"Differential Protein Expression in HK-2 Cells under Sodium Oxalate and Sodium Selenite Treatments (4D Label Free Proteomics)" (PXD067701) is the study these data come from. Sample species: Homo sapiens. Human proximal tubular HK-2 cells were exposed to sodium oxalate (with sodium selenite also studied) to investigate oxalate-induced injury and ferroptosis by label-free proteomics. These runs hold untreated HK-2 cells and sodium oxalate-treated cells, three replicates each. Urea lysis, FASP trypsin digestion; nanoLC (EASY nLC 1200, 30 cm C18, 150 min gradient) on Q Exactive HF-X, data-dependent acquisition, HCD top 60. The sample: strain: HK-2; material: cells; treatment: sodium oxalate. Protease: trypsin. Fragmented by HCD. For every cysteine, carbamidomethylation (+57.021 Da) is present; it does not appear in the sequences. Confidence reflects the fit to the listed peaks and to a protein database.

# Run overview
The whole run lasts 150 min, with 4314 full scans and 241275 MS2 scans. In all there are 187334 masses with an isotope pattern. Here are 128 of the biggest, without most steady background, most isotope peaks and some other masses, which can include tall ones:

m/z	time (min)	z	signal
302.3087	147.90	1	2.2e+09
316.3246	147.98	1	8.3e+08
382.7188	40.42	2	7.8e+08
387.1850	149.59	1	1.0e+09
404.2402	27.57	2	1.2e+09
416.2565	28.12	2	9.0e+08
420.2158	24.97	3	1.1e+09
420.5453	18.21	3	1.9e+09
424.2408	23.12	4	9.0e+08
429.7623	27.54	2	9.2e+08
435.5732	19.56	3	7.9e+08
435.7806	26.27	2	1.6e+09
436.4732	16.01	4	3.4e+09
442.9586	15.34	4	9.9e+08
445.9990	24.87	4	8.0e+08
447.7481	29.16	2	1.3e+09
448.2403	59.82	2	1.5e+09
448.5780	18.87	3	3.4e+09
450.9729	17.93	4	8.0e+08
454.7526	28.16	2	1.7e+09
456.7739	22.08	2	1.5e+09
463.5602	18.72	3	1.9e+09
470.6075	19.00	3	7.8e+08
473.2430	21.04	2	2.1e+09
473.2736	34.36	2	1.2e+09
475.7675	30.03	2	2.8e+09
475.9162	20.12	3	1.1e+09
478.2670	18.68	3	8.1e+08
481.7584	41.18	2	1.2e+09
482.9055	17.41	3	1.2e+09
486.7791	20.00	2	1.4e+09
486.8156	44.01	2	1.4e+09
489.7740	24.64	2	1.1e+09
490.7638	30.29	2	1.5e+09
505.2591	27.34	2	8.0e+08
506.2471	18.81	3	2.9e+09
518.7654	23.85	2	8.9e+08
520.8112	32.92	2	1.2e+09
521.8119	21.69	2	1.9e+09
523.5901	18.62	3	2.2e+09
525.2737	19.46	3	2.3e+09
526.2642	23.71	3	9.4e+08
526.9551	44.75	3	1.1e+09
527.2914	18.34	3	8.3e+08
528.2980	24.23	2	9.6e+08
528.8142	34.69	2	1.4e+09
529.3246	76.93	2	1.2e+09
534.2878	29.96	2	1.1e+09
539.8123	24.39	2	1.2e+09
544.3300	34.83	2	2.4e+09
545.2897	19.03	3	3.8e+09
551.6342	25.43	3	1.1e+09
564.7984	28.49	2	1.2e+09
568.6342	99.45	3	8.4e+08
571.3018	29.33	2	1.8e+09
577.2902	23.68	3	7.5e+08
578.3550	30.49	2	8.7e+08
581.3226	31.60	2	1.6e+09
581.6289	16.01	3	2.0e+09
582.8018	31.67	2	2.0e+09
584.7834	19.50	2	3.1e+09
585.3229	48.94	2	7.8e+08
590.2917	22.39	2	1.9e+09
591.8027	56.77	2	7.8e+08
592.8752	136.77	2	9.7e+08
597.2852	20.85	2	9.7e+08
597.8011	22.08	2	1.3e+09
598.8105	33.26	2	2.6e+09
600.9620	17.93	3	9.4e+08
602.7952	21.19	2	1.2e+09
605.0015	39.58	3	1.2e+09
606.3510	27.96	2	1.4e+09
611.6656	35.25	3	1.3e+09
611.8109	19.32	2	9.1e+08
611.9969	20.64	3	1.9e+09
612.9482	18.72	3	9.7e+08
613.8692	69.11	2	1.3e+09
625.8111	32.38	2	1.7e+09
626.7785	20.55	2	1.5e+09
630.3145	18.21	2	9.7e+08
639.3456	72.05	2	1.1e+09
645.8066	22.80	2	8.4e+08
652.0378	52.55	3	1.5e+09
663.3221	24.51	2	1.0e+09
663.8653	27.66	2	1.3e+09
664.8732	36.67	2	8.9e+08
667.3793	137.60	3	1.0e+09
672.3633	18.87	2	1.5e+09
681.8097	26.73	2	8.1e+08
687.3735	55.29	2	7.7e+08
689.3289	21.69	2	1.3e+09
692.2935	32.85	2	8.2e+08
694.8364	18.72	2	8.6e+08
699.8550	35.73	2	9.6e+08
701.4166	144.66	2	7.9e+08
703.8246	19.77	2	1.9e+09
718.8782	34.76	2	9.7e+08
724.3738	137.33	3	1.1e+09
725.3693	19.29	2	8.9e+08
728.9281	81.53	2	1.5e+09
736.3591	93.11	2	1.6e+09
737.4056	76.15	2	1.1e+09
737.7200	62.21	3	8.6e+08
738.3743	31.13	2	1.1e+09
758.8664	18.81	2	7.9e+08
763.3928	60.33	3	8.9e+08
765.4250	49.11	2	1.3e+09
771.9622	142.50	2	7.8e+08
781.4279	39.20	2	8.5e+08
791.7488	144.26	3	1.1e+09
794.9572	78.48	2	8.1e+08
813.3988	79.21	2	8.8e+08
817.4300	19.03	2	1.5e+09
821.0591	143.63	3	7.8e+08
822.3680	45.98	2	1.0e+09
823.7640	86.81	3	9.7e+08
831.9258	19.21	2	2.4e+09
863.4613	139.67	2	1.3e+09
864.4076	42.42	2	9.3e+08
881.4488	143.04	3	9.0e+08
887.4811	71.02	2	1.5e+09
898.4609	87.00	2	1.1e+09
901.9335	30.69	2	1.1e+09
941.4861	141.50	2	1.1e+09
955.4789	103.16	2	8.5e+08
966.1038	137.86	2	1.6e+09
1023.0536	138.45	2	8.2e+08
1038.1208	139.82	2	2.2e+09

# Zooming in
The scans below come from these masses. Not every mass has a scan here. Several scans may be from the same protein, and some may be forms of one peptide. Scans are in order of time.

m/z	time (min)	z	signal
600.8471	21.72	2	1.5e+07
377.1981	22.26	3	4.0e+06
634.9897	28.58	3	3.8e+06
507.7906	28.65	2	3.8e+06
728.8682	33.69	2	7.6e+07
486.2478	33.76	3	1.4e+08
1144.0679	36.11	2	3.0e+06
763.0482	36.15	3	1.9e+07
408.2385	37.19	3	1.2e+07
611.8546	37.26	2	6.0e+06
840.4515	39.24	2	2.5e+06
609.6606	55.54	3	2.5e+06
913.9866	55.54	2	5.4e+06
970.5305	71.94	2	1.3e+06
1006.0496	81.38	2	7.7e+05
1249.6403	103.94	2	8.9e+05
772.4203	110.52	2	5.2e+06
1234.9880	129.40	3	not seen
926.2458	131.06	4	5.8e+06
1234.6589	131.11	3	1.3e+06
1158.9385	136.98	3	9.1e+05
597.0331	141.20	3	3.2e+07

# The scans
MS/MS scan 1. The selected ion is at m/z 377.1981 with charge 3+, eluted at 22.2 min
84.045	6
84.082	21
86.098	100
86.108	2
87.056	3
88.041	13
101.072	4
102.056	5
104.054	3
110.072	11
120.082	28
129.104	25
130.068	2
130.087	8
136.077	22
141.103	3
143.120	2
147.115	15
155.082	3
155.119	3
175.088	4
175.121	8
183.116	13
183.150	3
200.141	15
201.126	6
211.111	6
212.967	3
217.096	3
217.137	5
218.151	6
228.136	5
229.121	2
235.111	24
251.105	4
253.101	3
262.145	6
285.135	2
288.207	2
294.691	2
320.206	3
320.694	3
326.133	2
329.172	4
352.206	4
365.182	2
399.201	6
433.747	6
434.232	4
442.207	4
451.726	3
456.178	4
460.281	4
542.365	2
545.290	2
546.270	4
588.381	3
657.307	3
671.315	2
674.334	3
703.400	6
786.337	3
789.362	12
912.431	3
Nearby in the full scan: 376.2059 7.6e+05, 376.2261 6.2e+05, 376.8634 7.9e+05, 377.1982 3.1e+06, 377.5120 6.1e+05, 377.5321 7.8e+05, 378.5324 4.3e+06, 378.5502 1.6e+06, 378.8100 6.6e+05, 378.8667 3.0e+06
Fragment ions:
ion	m/z
y1	147.115
y2	262.145
y3	399.201
y4	546.270
y5	674.334
y6	789.362
y7²⁺	451.726
b2	228.136
y1-H2O	129.104
y1-NH3	130.087
y5-NH3	657.307
b2-NH3	211.111
a2	200.141
int LD-CO	201.126
int LD	229.121
imm Q-NH3	84.045
imm K-NH3	84.082
imm L/I	86.098
imm N	87.056
imm D	88.041
imm Q	101.072
imm H	110.072
imm F	120.082
Likeliest peptide: LNLDQFHDK
Confidence: near certain

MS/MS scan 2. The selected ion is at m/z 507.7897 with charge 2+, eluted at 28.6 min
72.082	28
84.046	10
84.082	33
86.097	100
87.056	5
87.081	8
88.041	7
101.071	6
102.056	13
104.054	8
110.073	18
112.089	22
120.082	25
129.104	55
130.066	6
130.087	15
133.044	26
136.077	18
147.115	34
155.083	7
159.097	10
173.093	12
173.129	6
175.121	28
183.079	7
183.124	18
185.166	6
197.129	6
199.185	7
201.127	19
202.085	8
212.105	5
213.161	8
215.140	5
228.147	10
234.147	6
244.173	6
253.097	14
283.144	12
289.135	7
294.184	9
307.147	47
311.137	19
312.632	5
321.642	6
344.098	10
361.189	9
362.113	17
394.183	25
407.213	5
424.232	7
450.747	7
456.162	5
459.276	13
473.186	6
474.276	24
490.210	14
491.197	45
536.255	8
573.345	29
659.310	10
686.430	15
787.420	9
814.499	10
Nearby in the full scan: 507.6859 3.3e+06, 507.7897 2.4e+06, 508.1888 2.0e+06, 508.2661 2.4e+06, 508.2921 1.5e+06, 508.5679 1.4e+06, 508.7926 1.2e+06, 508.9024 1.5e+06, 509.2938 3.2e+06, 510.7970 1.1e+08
Fragment ions:
ion	m/z
y1	175.121
y3	361.189
y4	474.276
y5	573.345
y6	686.430
y8	814.499
b2-H2O	183.079
b4-H2O	311.137
a1	102.056
a2	173.093
imm V	72.082
imm E-H2O	84.046
imm L/I	86.097
imm D	88.041
imm R-NH3	112.089
Likeliest peptide: EAGALVLADR
Confidence: near certain

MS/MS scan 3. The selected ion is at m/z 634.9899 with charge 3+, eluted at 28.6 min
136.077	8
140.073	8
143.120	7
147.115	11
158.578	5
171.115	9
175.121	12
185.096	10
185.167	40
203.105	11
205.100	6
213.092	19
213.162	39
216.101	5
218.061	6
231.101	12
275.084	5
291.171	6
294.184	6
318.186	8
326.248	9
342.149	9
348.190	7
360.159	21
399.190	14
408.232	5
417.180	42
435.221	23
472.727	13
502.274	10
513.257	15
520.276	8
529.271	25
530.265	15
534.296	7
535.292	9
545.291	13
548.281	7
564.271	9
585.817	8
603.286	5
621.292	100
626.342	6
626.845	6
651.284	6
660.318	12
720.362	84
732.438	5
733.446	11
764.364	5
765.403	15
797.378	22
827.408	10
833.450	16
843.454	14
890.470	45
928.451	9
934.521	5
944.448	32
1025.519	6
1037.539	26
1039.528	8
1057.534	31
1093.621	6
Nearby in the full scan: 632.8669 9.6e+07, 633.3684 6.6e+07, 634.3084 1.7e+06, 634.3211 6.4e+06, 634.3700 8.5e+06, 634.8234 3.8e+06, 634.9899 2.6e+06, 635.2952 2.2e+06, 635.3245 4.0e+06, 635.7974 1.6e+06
Fragment ions: none made
Likeliest peptide: unidentified

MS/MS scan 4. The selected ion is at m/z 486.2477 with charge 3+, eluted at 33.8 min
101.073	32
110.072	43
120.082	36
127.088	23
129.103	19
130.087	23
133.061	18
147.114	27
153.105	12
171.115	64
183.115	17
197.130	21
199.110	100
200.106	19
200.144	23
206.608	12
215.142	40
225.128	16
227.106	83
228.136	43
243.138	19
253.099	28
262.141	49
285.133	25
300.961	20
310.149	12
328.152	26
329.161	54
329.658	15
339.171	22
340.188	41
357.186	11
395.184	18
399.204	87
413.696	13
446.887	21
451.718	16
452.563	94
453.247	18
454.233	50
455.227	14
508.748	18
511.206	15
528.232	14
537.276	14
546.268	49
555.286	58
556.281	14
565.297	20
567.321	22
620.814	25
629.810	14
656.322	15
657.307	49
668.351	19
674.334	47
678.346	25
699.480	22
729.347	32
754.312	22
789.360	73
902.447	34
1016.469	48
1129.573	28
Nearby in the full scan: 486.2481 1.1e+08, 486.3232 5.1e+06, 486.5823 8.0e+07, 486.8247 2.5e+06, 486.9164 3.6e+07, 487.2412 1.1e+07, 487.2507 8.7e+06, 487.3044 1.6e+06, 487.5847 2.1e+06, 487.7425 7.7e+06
Against scan 1, the neutral mass is about 327.15 Da heavier. Shared peaks include scan 1's y1, y2, y3, y4, y5, y6 and y7²⁺. Shifted by that mass: that scan's b2 to 555.286 (b5 here).
Fragment ions:
ion	m/z
y1	147.114
y2	262.141
y3	399.204
y3²⁺	200.106
y4	546.268
y5	674.334
y6	789.360
y6²⁺	395.184
y7	902.447
y7²⁺	451.718
y8	1016.469
y8²⁺	508.748
y9	1129.573
y9²⁺	565.297
y10²⁺	629.810
y11²⁺	678.346
y11³⁺	452.563
b2	199.110
b3	328.152
b5	555.286
b6	668.351
y1-H2O	129.103
y1-NH3	130.087
y5-H2O	656.322
y5-NH3	657.307
y5-NH3²⁺	329.161
y9-H2O²⁺	556.281
y10-H2O²⁺	620.814
b5-H2O	537.276
a2	171.115
int EL-CO	215.142
int PE	227.106
int LN	228.136
int EL	243.138
int PEL	340.188
int PELN	454.233
int PELNL	567.321
imm Q	101.073
imm H	110.072
imm F	120.082
Likeliest peptide: TPELNLDQFHDK
Confidence: near certain

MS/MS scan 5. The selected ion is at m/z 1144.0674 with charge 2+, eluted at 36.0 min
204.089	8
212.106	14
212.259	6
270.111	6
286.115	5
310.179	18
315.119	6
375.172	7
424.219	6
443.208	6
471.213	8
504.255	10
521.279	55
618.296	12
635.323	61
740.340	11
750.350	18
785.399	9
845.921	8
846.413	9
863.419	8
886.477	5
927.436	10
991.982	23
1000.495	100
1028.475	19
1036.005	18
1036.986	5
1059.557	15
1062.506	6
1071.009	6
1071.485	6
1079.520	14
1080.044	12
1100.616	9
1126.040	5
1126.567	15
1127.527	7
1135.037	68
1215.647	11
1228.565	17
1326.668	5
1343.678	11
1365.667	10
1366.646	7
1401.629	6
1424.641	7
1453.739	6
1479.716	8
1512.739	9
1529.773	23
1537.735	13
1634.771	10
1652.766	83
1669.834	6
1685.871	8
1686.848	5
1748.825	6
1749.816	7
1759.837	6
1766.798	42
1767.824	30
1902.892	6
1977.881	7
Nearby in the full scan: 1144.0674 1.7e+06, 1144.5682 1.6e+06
Fragment ions:
ion	m/z
y2	310.179
y3	424.219
y4	521.279
y5	635.323
y6	750.350
y7	863.419
y9	1059.557
y10	1215.647
y12	1529.773
y14	1685.871
y16	1902.892
y17²⁺	1000.495
y18²⁺	1036.005
y19²⁺	1079.520
b11	1228.565
b14	1537.735
b15	1652.766
b16	1766.798
b19²⁺	1071.009
y4-NH3	504.255
y5-NH3	618.296
y7-NH3	846.413
y11-NH3	1326.668
y12-NH3	1512.739
y17-NH3²⁺	991.982
b3-H2O	270.111
b15-H2O	1634.771
b16-H2O	1748.825
b16-NH3	1749.816
precursor-H2O²⁺	1135.037
Likeliest peptide: ESAPGCGVWQRPVIDNPNYK
Confidence: near certain

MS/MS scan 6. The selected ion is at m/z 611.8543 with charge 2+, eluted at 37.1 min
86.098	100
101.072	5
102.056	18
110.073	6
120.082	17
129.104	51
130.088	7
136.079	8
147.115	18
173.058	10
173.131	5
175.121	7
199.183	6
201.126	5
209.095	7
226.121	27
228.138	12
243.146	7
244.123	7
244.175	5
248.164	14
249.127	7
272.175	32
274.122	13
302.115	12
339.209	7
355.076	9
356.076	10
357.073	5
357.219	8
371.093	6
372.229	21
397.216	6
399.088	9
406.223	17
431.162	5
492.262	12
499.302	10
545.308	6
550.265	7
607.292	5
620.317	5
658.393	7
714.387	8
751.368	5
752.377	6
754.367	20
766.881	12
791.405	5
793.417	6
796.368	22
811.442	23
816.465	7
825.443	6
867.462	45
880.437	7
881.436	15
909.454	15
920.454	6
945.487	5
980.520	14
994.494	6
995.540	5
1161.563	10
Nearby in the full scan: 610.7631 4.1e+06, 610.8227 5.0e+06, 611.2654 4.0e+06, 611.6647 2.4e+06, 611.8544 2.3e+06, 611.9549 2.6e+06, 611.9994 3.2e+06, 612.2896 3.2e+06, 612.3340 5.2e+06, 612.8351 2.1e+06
Fragment ions:
ion	m/z
y1	147.115
y2	248.164
y7	867.462
y8	995.540
b2	228.138
b6²⁺	357.219
y1-H2O	129.104
y1-NH3	130.088
b3-NH3	339.209
imm L/I	86.098
imm F	120.082
Likeliest peptide: LNKPFLFDTK
Confidence: near certain

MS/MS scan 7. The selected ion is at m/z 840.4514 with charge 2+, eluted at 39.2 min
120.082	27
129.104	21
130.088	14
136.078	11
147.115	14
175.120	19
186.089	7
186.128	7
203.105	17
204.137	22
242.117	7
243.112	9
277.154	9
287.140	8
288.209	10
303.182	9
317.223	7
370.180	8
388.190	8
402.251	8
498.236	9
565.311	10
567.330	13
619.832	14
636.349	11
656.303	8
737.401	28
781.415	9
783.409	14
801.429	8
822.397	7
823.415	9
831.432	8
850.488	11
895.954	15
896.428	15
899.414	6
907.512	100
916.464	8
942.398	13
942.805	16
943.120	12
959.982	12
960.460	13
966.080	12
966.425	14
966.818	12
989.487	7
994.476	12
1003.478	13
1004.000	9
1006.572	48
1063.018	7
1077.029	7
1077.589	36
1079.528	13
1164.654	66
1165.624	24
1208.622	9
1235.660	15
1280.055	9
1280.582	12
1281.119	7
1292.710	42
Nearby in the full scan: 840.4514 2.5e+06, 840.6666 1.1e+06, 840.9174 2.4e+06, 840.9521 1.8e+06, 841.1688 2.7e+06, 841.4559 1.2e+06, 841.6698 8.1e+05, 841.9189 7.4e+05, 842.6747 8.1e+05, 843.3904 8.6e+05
Fragment ions:
ion	m/z
y1	175.120
y2	303.182
y3	402.251
y4	565.311
y5	636.349
y6	737.401
y7	850.488
y8	907.512
y9	1006.572
y10	1077.589
y11	1164.654
y12	1235.660
y13	1292.710
b2	203.105
b4	388.190
y16-NH3²⁺	781.415
b3-H2O	242.117
b4-H2O	370.180
b6-H2O	498.236
b8-H2O	656.303
precursor-H2O²⁺	831.432
int GQ	186.089
int GQG	243.112
int TGQ	287.140
imm Y	136.078
Likeliest peptide: TTGQGASAVGLTAYVQR
Confidence: near certain

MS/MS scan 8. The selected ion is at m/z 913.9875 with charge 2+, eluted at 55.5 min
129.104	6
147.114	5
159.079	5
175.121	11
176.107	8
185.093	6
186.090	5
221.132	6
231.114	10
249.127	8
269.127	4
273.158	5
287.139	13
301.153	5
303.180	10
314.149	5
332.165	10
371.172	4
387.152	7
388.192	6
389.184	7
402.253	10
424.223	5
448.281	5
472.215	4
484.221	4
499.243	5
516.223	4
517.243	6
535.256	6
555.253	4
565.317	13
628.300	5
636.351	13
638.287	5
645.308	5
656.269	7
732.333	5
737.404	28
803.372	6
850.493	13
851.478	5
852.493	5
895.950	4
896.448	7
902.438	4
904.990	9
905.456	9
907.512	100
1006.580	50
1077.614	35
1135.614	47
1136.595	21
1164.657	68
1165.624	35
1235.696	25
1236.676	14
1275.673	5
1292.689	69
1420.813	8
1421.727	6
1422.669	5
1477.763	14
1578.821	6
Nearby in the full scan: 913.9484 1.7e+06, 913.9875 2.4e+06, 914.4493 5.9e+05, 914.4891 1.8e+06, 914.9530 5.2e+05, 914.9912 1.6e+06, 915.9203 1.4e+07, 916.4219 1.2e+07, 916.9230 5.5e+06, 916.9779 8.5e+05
Against scan 7, the neutral mass is about 147.07 Da heavier. The peaks in common include scan 7's y5, y6, y7, y8, y9, y10, y11 and y13. Shifted by that mass: scan 7's b4 to 535.256 (b5 here).
Fragment ions:
ion	m/z
y1	175.121
y2	303.180
y3	402.253
y4	565.317
y5	636.351
y6	737.404
y7	850.493
y8	907.512
y9	1006.580
y10	1077.614
y11	1164.657
y12	1235.696
y13	1292.689
y15	1477.763
y16	1578.821
b2	249.127
b5	535.256
y13-NH3	1275.673
b2-H2O	231.114
b3-H2O	332.165
b4-H2O	389.184
b5-H2O	517.243
b7-H2O	645.308
b8-H2O	732.333
b9-H2O	803.372
b10-H2O	902.438
a2	221.132
precursor-H2O²⁺	904.990
precursor-NH3²⁺	905.456
int TG	159.079
int GQ	186.090
int TGQ-H2O	269.127
int TGQ	287.139
int GQGA	314.149
Likeliest peptide: FTTGQGASAVGLTAYVQR
Confidence: near certain

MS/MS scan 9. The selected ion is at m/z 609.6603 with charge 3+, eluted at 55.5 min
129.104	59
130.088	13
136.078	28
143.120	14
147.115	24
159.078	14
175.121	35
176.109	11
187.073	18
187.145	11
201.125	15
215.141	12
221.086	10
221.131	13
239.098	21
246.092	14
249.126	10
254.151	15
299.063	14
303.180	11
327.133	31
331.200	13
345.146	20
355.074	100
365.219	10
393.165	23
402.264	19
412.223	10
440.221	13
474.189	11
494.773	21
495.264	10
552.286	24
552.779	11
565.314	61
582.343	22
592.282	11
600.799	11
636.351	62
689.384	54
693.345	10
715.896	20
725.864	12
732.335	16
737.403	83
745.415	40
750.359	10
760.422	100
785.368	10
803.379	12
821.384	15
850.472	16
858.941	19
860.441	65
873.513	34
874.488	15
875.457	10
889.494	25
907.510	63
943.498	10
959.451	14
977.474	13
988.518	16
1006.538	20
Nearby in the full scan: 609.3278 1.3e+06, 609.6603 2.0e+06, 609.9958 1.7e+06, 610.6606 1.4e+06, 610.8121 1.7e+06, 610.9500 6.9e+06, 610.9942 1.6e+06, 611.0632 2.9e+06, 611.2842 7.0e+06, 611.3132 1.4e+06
Same neutral mass as scan 8, at another charge and at about the same time. Shared peaks include scan 8's b2, y1, y2, y4, y5, y6 and y8.
Fragment ions:
ion	m/z
y1	175.121
y2	303.180
y4	565.314
y5	636.351
y6	737.403
y7	850.472
y8	907.510
b2	249.126
b6	592.282
b8	750.359
b9	821.384
b11	977.474
y8-H2O	889.494
b8-H2O	732.335
b9-H2O	803.379
b11-H2O	959.451
a2	221.131
imm Y	136.078
Likeliest peptide: FTTGQGASAVGLTAYVQR
Confidence: near certain

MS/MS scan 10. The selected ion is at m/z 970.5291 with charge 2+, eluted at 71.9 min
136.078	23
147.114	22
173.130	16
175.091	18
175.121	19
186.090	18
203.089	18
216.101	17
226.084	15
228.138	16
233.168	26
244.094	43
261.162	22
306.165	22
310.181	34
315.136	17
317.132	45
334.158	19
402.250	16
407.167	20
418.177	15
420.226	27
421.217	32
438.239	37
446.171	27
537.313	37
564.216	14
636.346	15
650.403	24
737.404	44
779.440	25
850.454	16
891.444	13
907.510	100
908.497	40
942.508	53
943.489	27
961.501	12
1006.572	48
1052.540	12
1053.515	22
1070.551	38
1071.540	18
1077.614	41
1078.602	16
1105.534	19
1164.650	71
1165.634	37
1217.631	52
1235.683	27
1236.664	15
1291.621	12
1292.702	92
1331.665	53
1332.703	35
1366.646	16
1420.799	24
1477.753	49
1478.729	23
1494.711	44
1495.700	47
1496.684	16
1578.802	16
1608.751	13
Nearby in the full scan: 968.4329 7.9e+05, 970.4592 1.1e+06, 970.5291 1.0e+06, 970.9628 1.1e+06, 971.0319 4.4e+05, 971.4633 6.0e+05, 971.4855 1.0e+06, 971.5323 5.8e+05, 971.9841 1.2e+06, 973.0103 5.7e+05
Against scan 8, the neutral mass is about 113.08 Da heavier. Recurring here: scan 8's y5, y6, y8, y9, y10, y11, y12 and y13.
Fragment ions:
ion	m/z
y1	175.121
y3	402.250
y5	636.346
y6	737.404
y8	907.510
y9	1006.572
y10	1077.614
y11	1164.650
y12	1235.683
y13	1292.702
b2	261.162
a2	233.168
precursor-H2O²⁺	961.501
int GAS	216.101
int AVG	228.138
imm Y	136.078
Likeliest peptide: IFTTGQGASAVGLTAYVQR
Confidence: near certain

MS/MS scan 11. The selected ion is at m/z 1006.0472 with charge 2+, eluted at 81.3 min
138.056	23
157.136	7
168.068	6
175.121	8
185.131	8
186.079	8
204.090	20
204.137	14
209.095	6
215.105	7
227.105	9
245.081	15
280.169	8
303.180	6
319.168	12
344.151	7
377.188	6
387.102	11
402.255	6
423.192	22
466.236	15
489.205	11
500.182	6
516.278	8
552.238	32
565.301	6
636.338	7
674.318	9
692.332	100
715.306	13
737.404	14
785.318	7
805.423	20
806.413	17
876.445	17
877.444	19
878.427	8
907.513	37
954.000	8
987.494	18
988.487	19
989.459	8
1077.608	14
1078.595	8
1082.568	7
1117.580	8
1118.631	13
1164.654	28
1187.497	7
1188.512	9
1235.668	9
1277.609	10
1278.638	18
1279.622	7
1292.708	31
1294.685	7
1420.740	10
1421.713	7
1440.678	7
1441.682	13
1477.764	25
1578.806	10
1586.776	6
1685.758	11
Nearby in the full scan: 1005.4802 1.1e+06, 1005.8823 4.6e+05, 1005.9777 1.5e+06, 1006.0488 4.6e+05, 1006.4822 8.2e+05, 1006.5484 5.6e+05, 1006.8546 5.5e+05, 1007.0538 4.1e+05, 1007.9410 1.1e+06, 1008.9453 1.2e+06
Relative to scan 10, this peptide measures about 71.04 Da heavier. The peaks in common include scan 10's y3, y5, y6, y8, y10, y11, y12 and y13.
Fragment ions:
ion	m/z
y1	175.121
y2	303.180
y3	402.255
y4	565.301
y5	636.338
y6	737.404
y8	907.513
y10	1077.608
y11	1164.654
y12	1235.668
y13	1292.708
y14	1420.740
y15	1477.764
y16	1578.806
b2	185.131
b5-H2O	516.278
b11-H2O	987.494
b11-NH3	988.487
a2	157.136
Likeliest peptide: AIFTTGQGASAVGLTAYVQR
Confidence: near certain

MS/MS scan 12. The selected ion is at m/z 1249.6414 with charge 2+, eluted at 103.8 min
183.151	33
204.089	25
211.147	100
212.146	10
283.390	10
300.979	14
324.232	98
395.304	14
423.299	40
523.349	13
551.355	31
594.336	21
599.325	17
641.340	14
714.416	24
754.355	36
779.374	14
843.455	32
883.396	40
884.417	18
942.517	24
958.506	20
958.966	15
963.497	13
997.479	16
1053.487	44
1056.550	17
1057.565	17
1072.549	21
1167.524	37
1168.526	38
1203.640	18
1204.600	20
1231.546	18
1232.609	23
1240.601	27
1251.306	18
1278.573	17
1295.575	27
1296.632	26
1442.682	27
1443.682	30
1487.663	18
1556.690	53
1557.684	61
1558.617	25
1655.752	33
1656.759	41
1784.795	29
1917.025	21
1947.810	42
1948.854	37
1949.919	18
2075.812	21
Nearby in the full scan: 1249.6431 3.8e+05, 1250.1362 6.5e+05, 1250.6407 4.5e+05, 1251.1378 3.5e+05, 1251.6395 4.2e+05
Fragment ions:
ion	m/z
y6	594.336
y7	754.355
y8	883.396
y10	1053.487
y11	1167.524
y13	1442.682
y14	1556.690
y15	1655.752
y16	1784.795
b2	211.147
b3	324.232
b4	423.299
b5	551.355
b6	714.416
b7	843.455
b8	942.517
b10	1203.640
y12-NH3	1278.573
y16-NH3²⁺	884.417
a2	183.151
a4	395.304
precursor-H2O²⁺	1240.601
y11+i	1168.526
y13+i	1443.682
y14+i	1557.684
y15+i	1656.759
Likeliest peptide: PLIVQYEVNFQNGIECGGAYVK
Confidence: near certain

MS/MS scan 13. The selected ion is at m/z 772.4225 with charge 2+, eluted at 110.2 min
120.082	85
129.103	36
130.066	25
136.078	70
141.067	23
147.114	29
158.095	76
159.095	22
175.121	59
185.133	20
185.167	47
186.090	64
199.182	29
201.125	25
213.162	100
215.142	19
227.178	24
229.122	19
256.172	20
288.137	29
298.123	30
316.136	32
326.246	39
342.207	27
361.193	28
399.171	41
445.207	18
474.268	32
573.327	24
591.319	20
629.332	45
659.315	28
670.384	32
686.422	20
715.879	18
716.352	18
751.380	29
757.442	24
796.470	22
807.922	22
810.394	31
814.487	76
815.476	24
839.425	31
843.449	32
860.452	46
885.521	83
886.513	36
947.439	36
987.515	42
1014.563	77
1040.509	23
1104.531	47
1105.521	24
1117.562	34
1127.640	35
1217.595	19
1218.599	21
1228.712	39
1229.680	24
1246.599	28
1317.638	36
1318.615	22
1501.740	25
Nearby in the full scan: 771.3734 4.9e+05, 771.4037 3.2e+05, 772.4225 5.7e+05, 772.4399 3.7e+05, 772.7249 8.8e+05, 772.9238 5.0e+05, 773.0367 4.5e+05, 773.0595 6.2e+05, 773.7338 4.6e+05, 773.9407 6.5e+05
Compared with scan 2, the neutral mass is about 529.27 Da heavier. Shared peaks include scan 2's y1, y4, y6 and y8.
Fragment ions:
ion	m/z
y1	175.121
y4	474.268
y5	573.327
y6	686.422
y7	757.442
y8	814.487
y9	885.521
y10	1014.563
y11	1127.640
y12	1228.712
b5	659.315
y1-NH3	158.095
y8-H2O	796.470
b2-H2O	298.123
b3-H2O	399.171
a2	288.137
int LVL	326.246
Likeliest peptide: EWTLEAGALVLADR
Confidence: near certain
Apparently also in the isolation window: NAGGEEAALALAEGLHCGSALFR (3+, m/z 772.06): b2 186.090, y7 810.394, y10 1117.562, y11 1246.599, y12 1317.638

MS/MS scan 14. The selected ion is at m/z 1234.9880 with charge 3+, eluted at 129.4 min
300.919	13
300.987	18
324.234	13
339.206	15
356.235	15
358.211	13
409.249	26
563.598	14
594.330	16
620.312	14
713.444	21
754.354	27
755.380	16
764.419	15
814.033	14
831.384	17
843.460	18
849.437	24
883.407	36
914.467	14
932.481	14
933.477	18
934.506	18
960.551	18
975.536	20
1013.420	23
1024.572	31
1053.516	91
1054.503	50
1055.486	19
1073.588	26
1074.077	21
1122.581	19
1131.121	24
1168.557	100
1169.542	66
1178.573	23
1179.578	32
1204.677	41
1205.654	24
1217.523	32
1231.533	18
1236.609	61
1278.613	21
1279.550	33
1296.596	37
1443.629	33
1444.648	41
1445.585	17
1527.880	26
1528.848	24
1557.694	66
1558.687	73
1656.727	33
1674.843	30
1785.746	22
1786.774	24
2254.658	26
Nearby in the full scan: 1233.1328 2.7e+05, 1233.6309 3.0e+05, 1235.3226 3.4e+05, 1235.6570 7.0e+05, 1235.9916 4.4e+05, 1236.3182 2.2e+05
Against scan 12, the neutral mass is about 1204.67 Da heavier. Recurring here: that scan's y6, y7 and y8.
Fragment ions:
ion	m/z
y3	409.249
y6	594.330
y7	754.354
y8	883.407
y10	1053.516
y11	1168.557
y12	1296.596
y13	1443.629
y14	1557.694
b3	356.235
b6	713.444
b8	975.536
b10	1204.677
b13	1527.880
b18²⁺	1073.588
y12-NH3	1279.550
b3-NH3	339.206
b7-NH3	843.460
int PFLFD	620.312
y14+i	1558.687
Likeliest peptide: LNKPFLFDTKPLIVQYEVNFQN[Deamidated]GIECGGAYVK
Confidence: very likely

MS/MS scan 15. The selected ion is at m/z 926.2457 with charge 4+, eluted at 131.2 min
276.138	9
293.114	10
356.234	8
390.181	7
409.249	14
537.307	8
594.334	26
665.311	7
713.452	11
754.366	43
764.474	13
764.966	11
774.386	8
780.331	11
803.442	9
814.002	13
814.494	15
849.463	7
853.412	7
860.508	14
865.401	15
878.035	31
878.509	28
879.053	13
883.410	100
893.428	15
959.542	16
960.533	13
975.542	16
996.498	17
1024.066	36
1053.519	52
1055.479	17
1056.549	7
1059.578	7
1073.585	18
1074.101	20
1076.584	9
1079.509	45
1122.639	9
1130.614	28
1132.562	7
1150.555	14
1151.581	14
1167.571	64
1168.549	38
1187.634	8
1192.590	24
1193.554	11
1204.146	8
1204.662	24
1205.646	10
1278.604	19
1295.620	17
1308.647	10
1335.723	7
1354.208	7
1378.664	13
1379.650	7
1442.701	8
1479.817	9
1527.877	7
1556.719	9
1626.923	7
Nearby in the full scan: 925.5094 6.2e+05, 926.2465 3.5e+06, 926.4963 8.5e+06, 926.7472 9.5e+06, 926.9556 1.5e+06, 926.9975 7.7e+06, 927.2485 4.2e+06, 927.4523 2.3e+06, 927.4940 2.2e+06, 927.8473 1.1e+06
Against scan 14, the neutral mass is about 0.99 Da lighter. Recurring here: scan 14's b10, b13, b18²⁺, y3, y6, y7, y8 and y10. Shifted by that mass: scan 14's y11 to 1167.571, y12 to 1295.620, y14 to 1556.719.
Fragment ions:
ion	m/z
y3	409.249
y5	537.307
y6	594.334
y7	754.366
y8	883.410
y9	996.498
y10	1053.519
y11	1167.571
y12	1295.620
y13	1442.701
y14	1556.719
b3	356.234
b6	713.452
b7	860.508
b8	975.542
b9	1076.584
b10	1204.662
b13	1527.877
b14²⁺	814.002
b15²⁺	878.035
b16²⁺	959.542
b17²⁺	1024.066
b18²⁺	1073.585
b19²⁺	1130.614
b20²⁺	1204.146
y8-H2O	865.401
y12-NH3	1278.604
y19-NH3²⁺	1079.509
y21-NH3²⁺	1192.590
b9-NH3	1059.578
b10-NH3	1187.634
int FQ	276.138
int YE	293.114
int NFQ	390.181
Likeliest peptide: LNKPFLFDTKPLIVQYEVNFQNGIECGGAYVK
Confidence: near certain

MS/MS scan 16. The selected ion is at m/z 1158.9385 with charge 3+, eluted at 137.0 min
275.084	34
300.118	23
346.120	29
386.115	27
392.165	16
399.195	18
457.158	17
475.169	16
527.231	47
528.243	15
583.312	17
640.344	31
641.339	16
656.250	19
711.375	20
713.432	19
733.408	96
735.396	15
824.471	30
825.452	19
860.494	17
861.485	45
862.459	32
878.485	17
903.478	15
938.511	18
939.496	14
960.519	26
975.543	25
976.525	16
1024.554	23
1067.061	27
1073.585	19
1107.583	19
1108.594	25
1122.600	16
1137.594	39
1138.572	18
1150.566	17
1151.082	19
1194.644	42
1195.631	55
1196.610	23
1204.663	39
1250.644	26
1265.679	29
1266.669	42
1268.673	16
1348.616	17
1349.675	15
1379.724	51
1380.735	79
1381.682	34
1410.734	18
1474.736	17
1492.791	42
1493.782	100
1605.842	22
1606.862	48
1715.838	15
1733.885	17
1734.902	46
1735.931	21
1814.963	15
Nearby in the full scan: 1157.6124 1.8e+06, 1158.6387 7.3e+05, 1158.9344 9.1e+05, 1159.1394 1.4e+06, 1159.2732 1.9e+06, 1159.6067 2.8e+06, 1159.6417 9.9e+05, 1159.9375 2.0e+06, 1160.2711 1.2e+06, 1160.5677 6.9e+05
Compared with scan 15, this peptide measures about 227.16 Da lighter. Recurring here: that scan's b7, b8, b10 and b18²⁺.
Fragment ions:
ion	m/z
y24²⁺	1381.682
b6	713.432
b7	860.494
b8	975.543
b10	1204.663
b18²⁺	1073.585
b5-NH3	583.312
b20-NH3²⁺	1195.631
Likeliest peptide: LNKPFLFDTKPLIVQYEVNFQNGIECGGAY
Confidence: toss-up

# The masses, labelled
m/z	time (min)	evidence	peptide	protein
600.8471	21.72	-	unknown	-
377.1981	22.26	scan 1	LNLDQFHDK	CANX
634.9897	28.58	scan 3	unknown	-
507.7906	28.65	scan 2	EAGALVLADR	MCM2
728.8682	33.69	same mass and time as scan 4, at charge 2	TPELNLDQFHDK	CANX
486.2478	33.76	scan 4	TPELNLDQFHDK	CANX
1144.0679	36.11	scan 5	ESAPGCGVWQRPVIDNPNYK	CANX
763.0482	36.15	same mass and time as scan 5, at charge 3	ESAPGCGVWQRPVIDNPNYK	CANX
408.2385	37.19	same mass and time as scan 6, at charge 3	LNKPFLFDTK	CANX
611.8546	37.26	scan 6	LNKPFLFDTK	CANX
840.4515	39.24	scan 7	TTGQGASAVGLTAYVQR	MCM2
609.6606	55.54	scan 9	FTTGQGASAVGLTAYVQR	MCM2
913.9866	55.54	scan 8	FTTGQGASAVGLTAYVQR	MCM2
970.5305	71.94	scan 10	IFTTGQGASAVGLTAYVQR	MCM2
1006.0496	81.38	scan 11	AIFTTGQGASAVGLTAYVQR	MCM2
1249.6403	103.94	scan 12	PLIVQYEVNFQNGIECGGAYVK	CANX
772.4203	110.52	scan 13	EWTLEAGALVLADR	MCM2
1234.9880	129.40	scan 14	LNKPFLFDTKPLIVQYEVNFQN[Deamidated]GIECGGAYVK	CANX
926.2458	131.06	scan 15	LNKPFLFDTKPLIVQYEVNFQNGIECGGAYVK	CANX
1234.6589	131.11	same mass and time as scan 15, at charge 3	LNKPFLFDTKPLIVQYEVNFQNGIECGGAYVK	CANX
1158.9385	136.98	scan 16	LNKPFLFDTKPLIVQYEVNFQNGIECGGAY (uncertain)	CANX, if the peptide is right
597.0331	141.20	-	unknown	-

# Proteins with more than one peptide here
- Scans 1, 4, 5, 6, 12, 14 and 15: 6 peptides of Calnexin (CANX, P27824). These scans cover residues 135-166, 171-182 and 361-380 of its 592 residues. Scan 16 may belong here too.
- Scans 2, 7, 8, 9, 10, 11 and 13: 6 peptides of DNA replication licensing factor MCM2 (MCM2, P49736). These scans cover residues 543-562 and 568-581 of its 904 residues.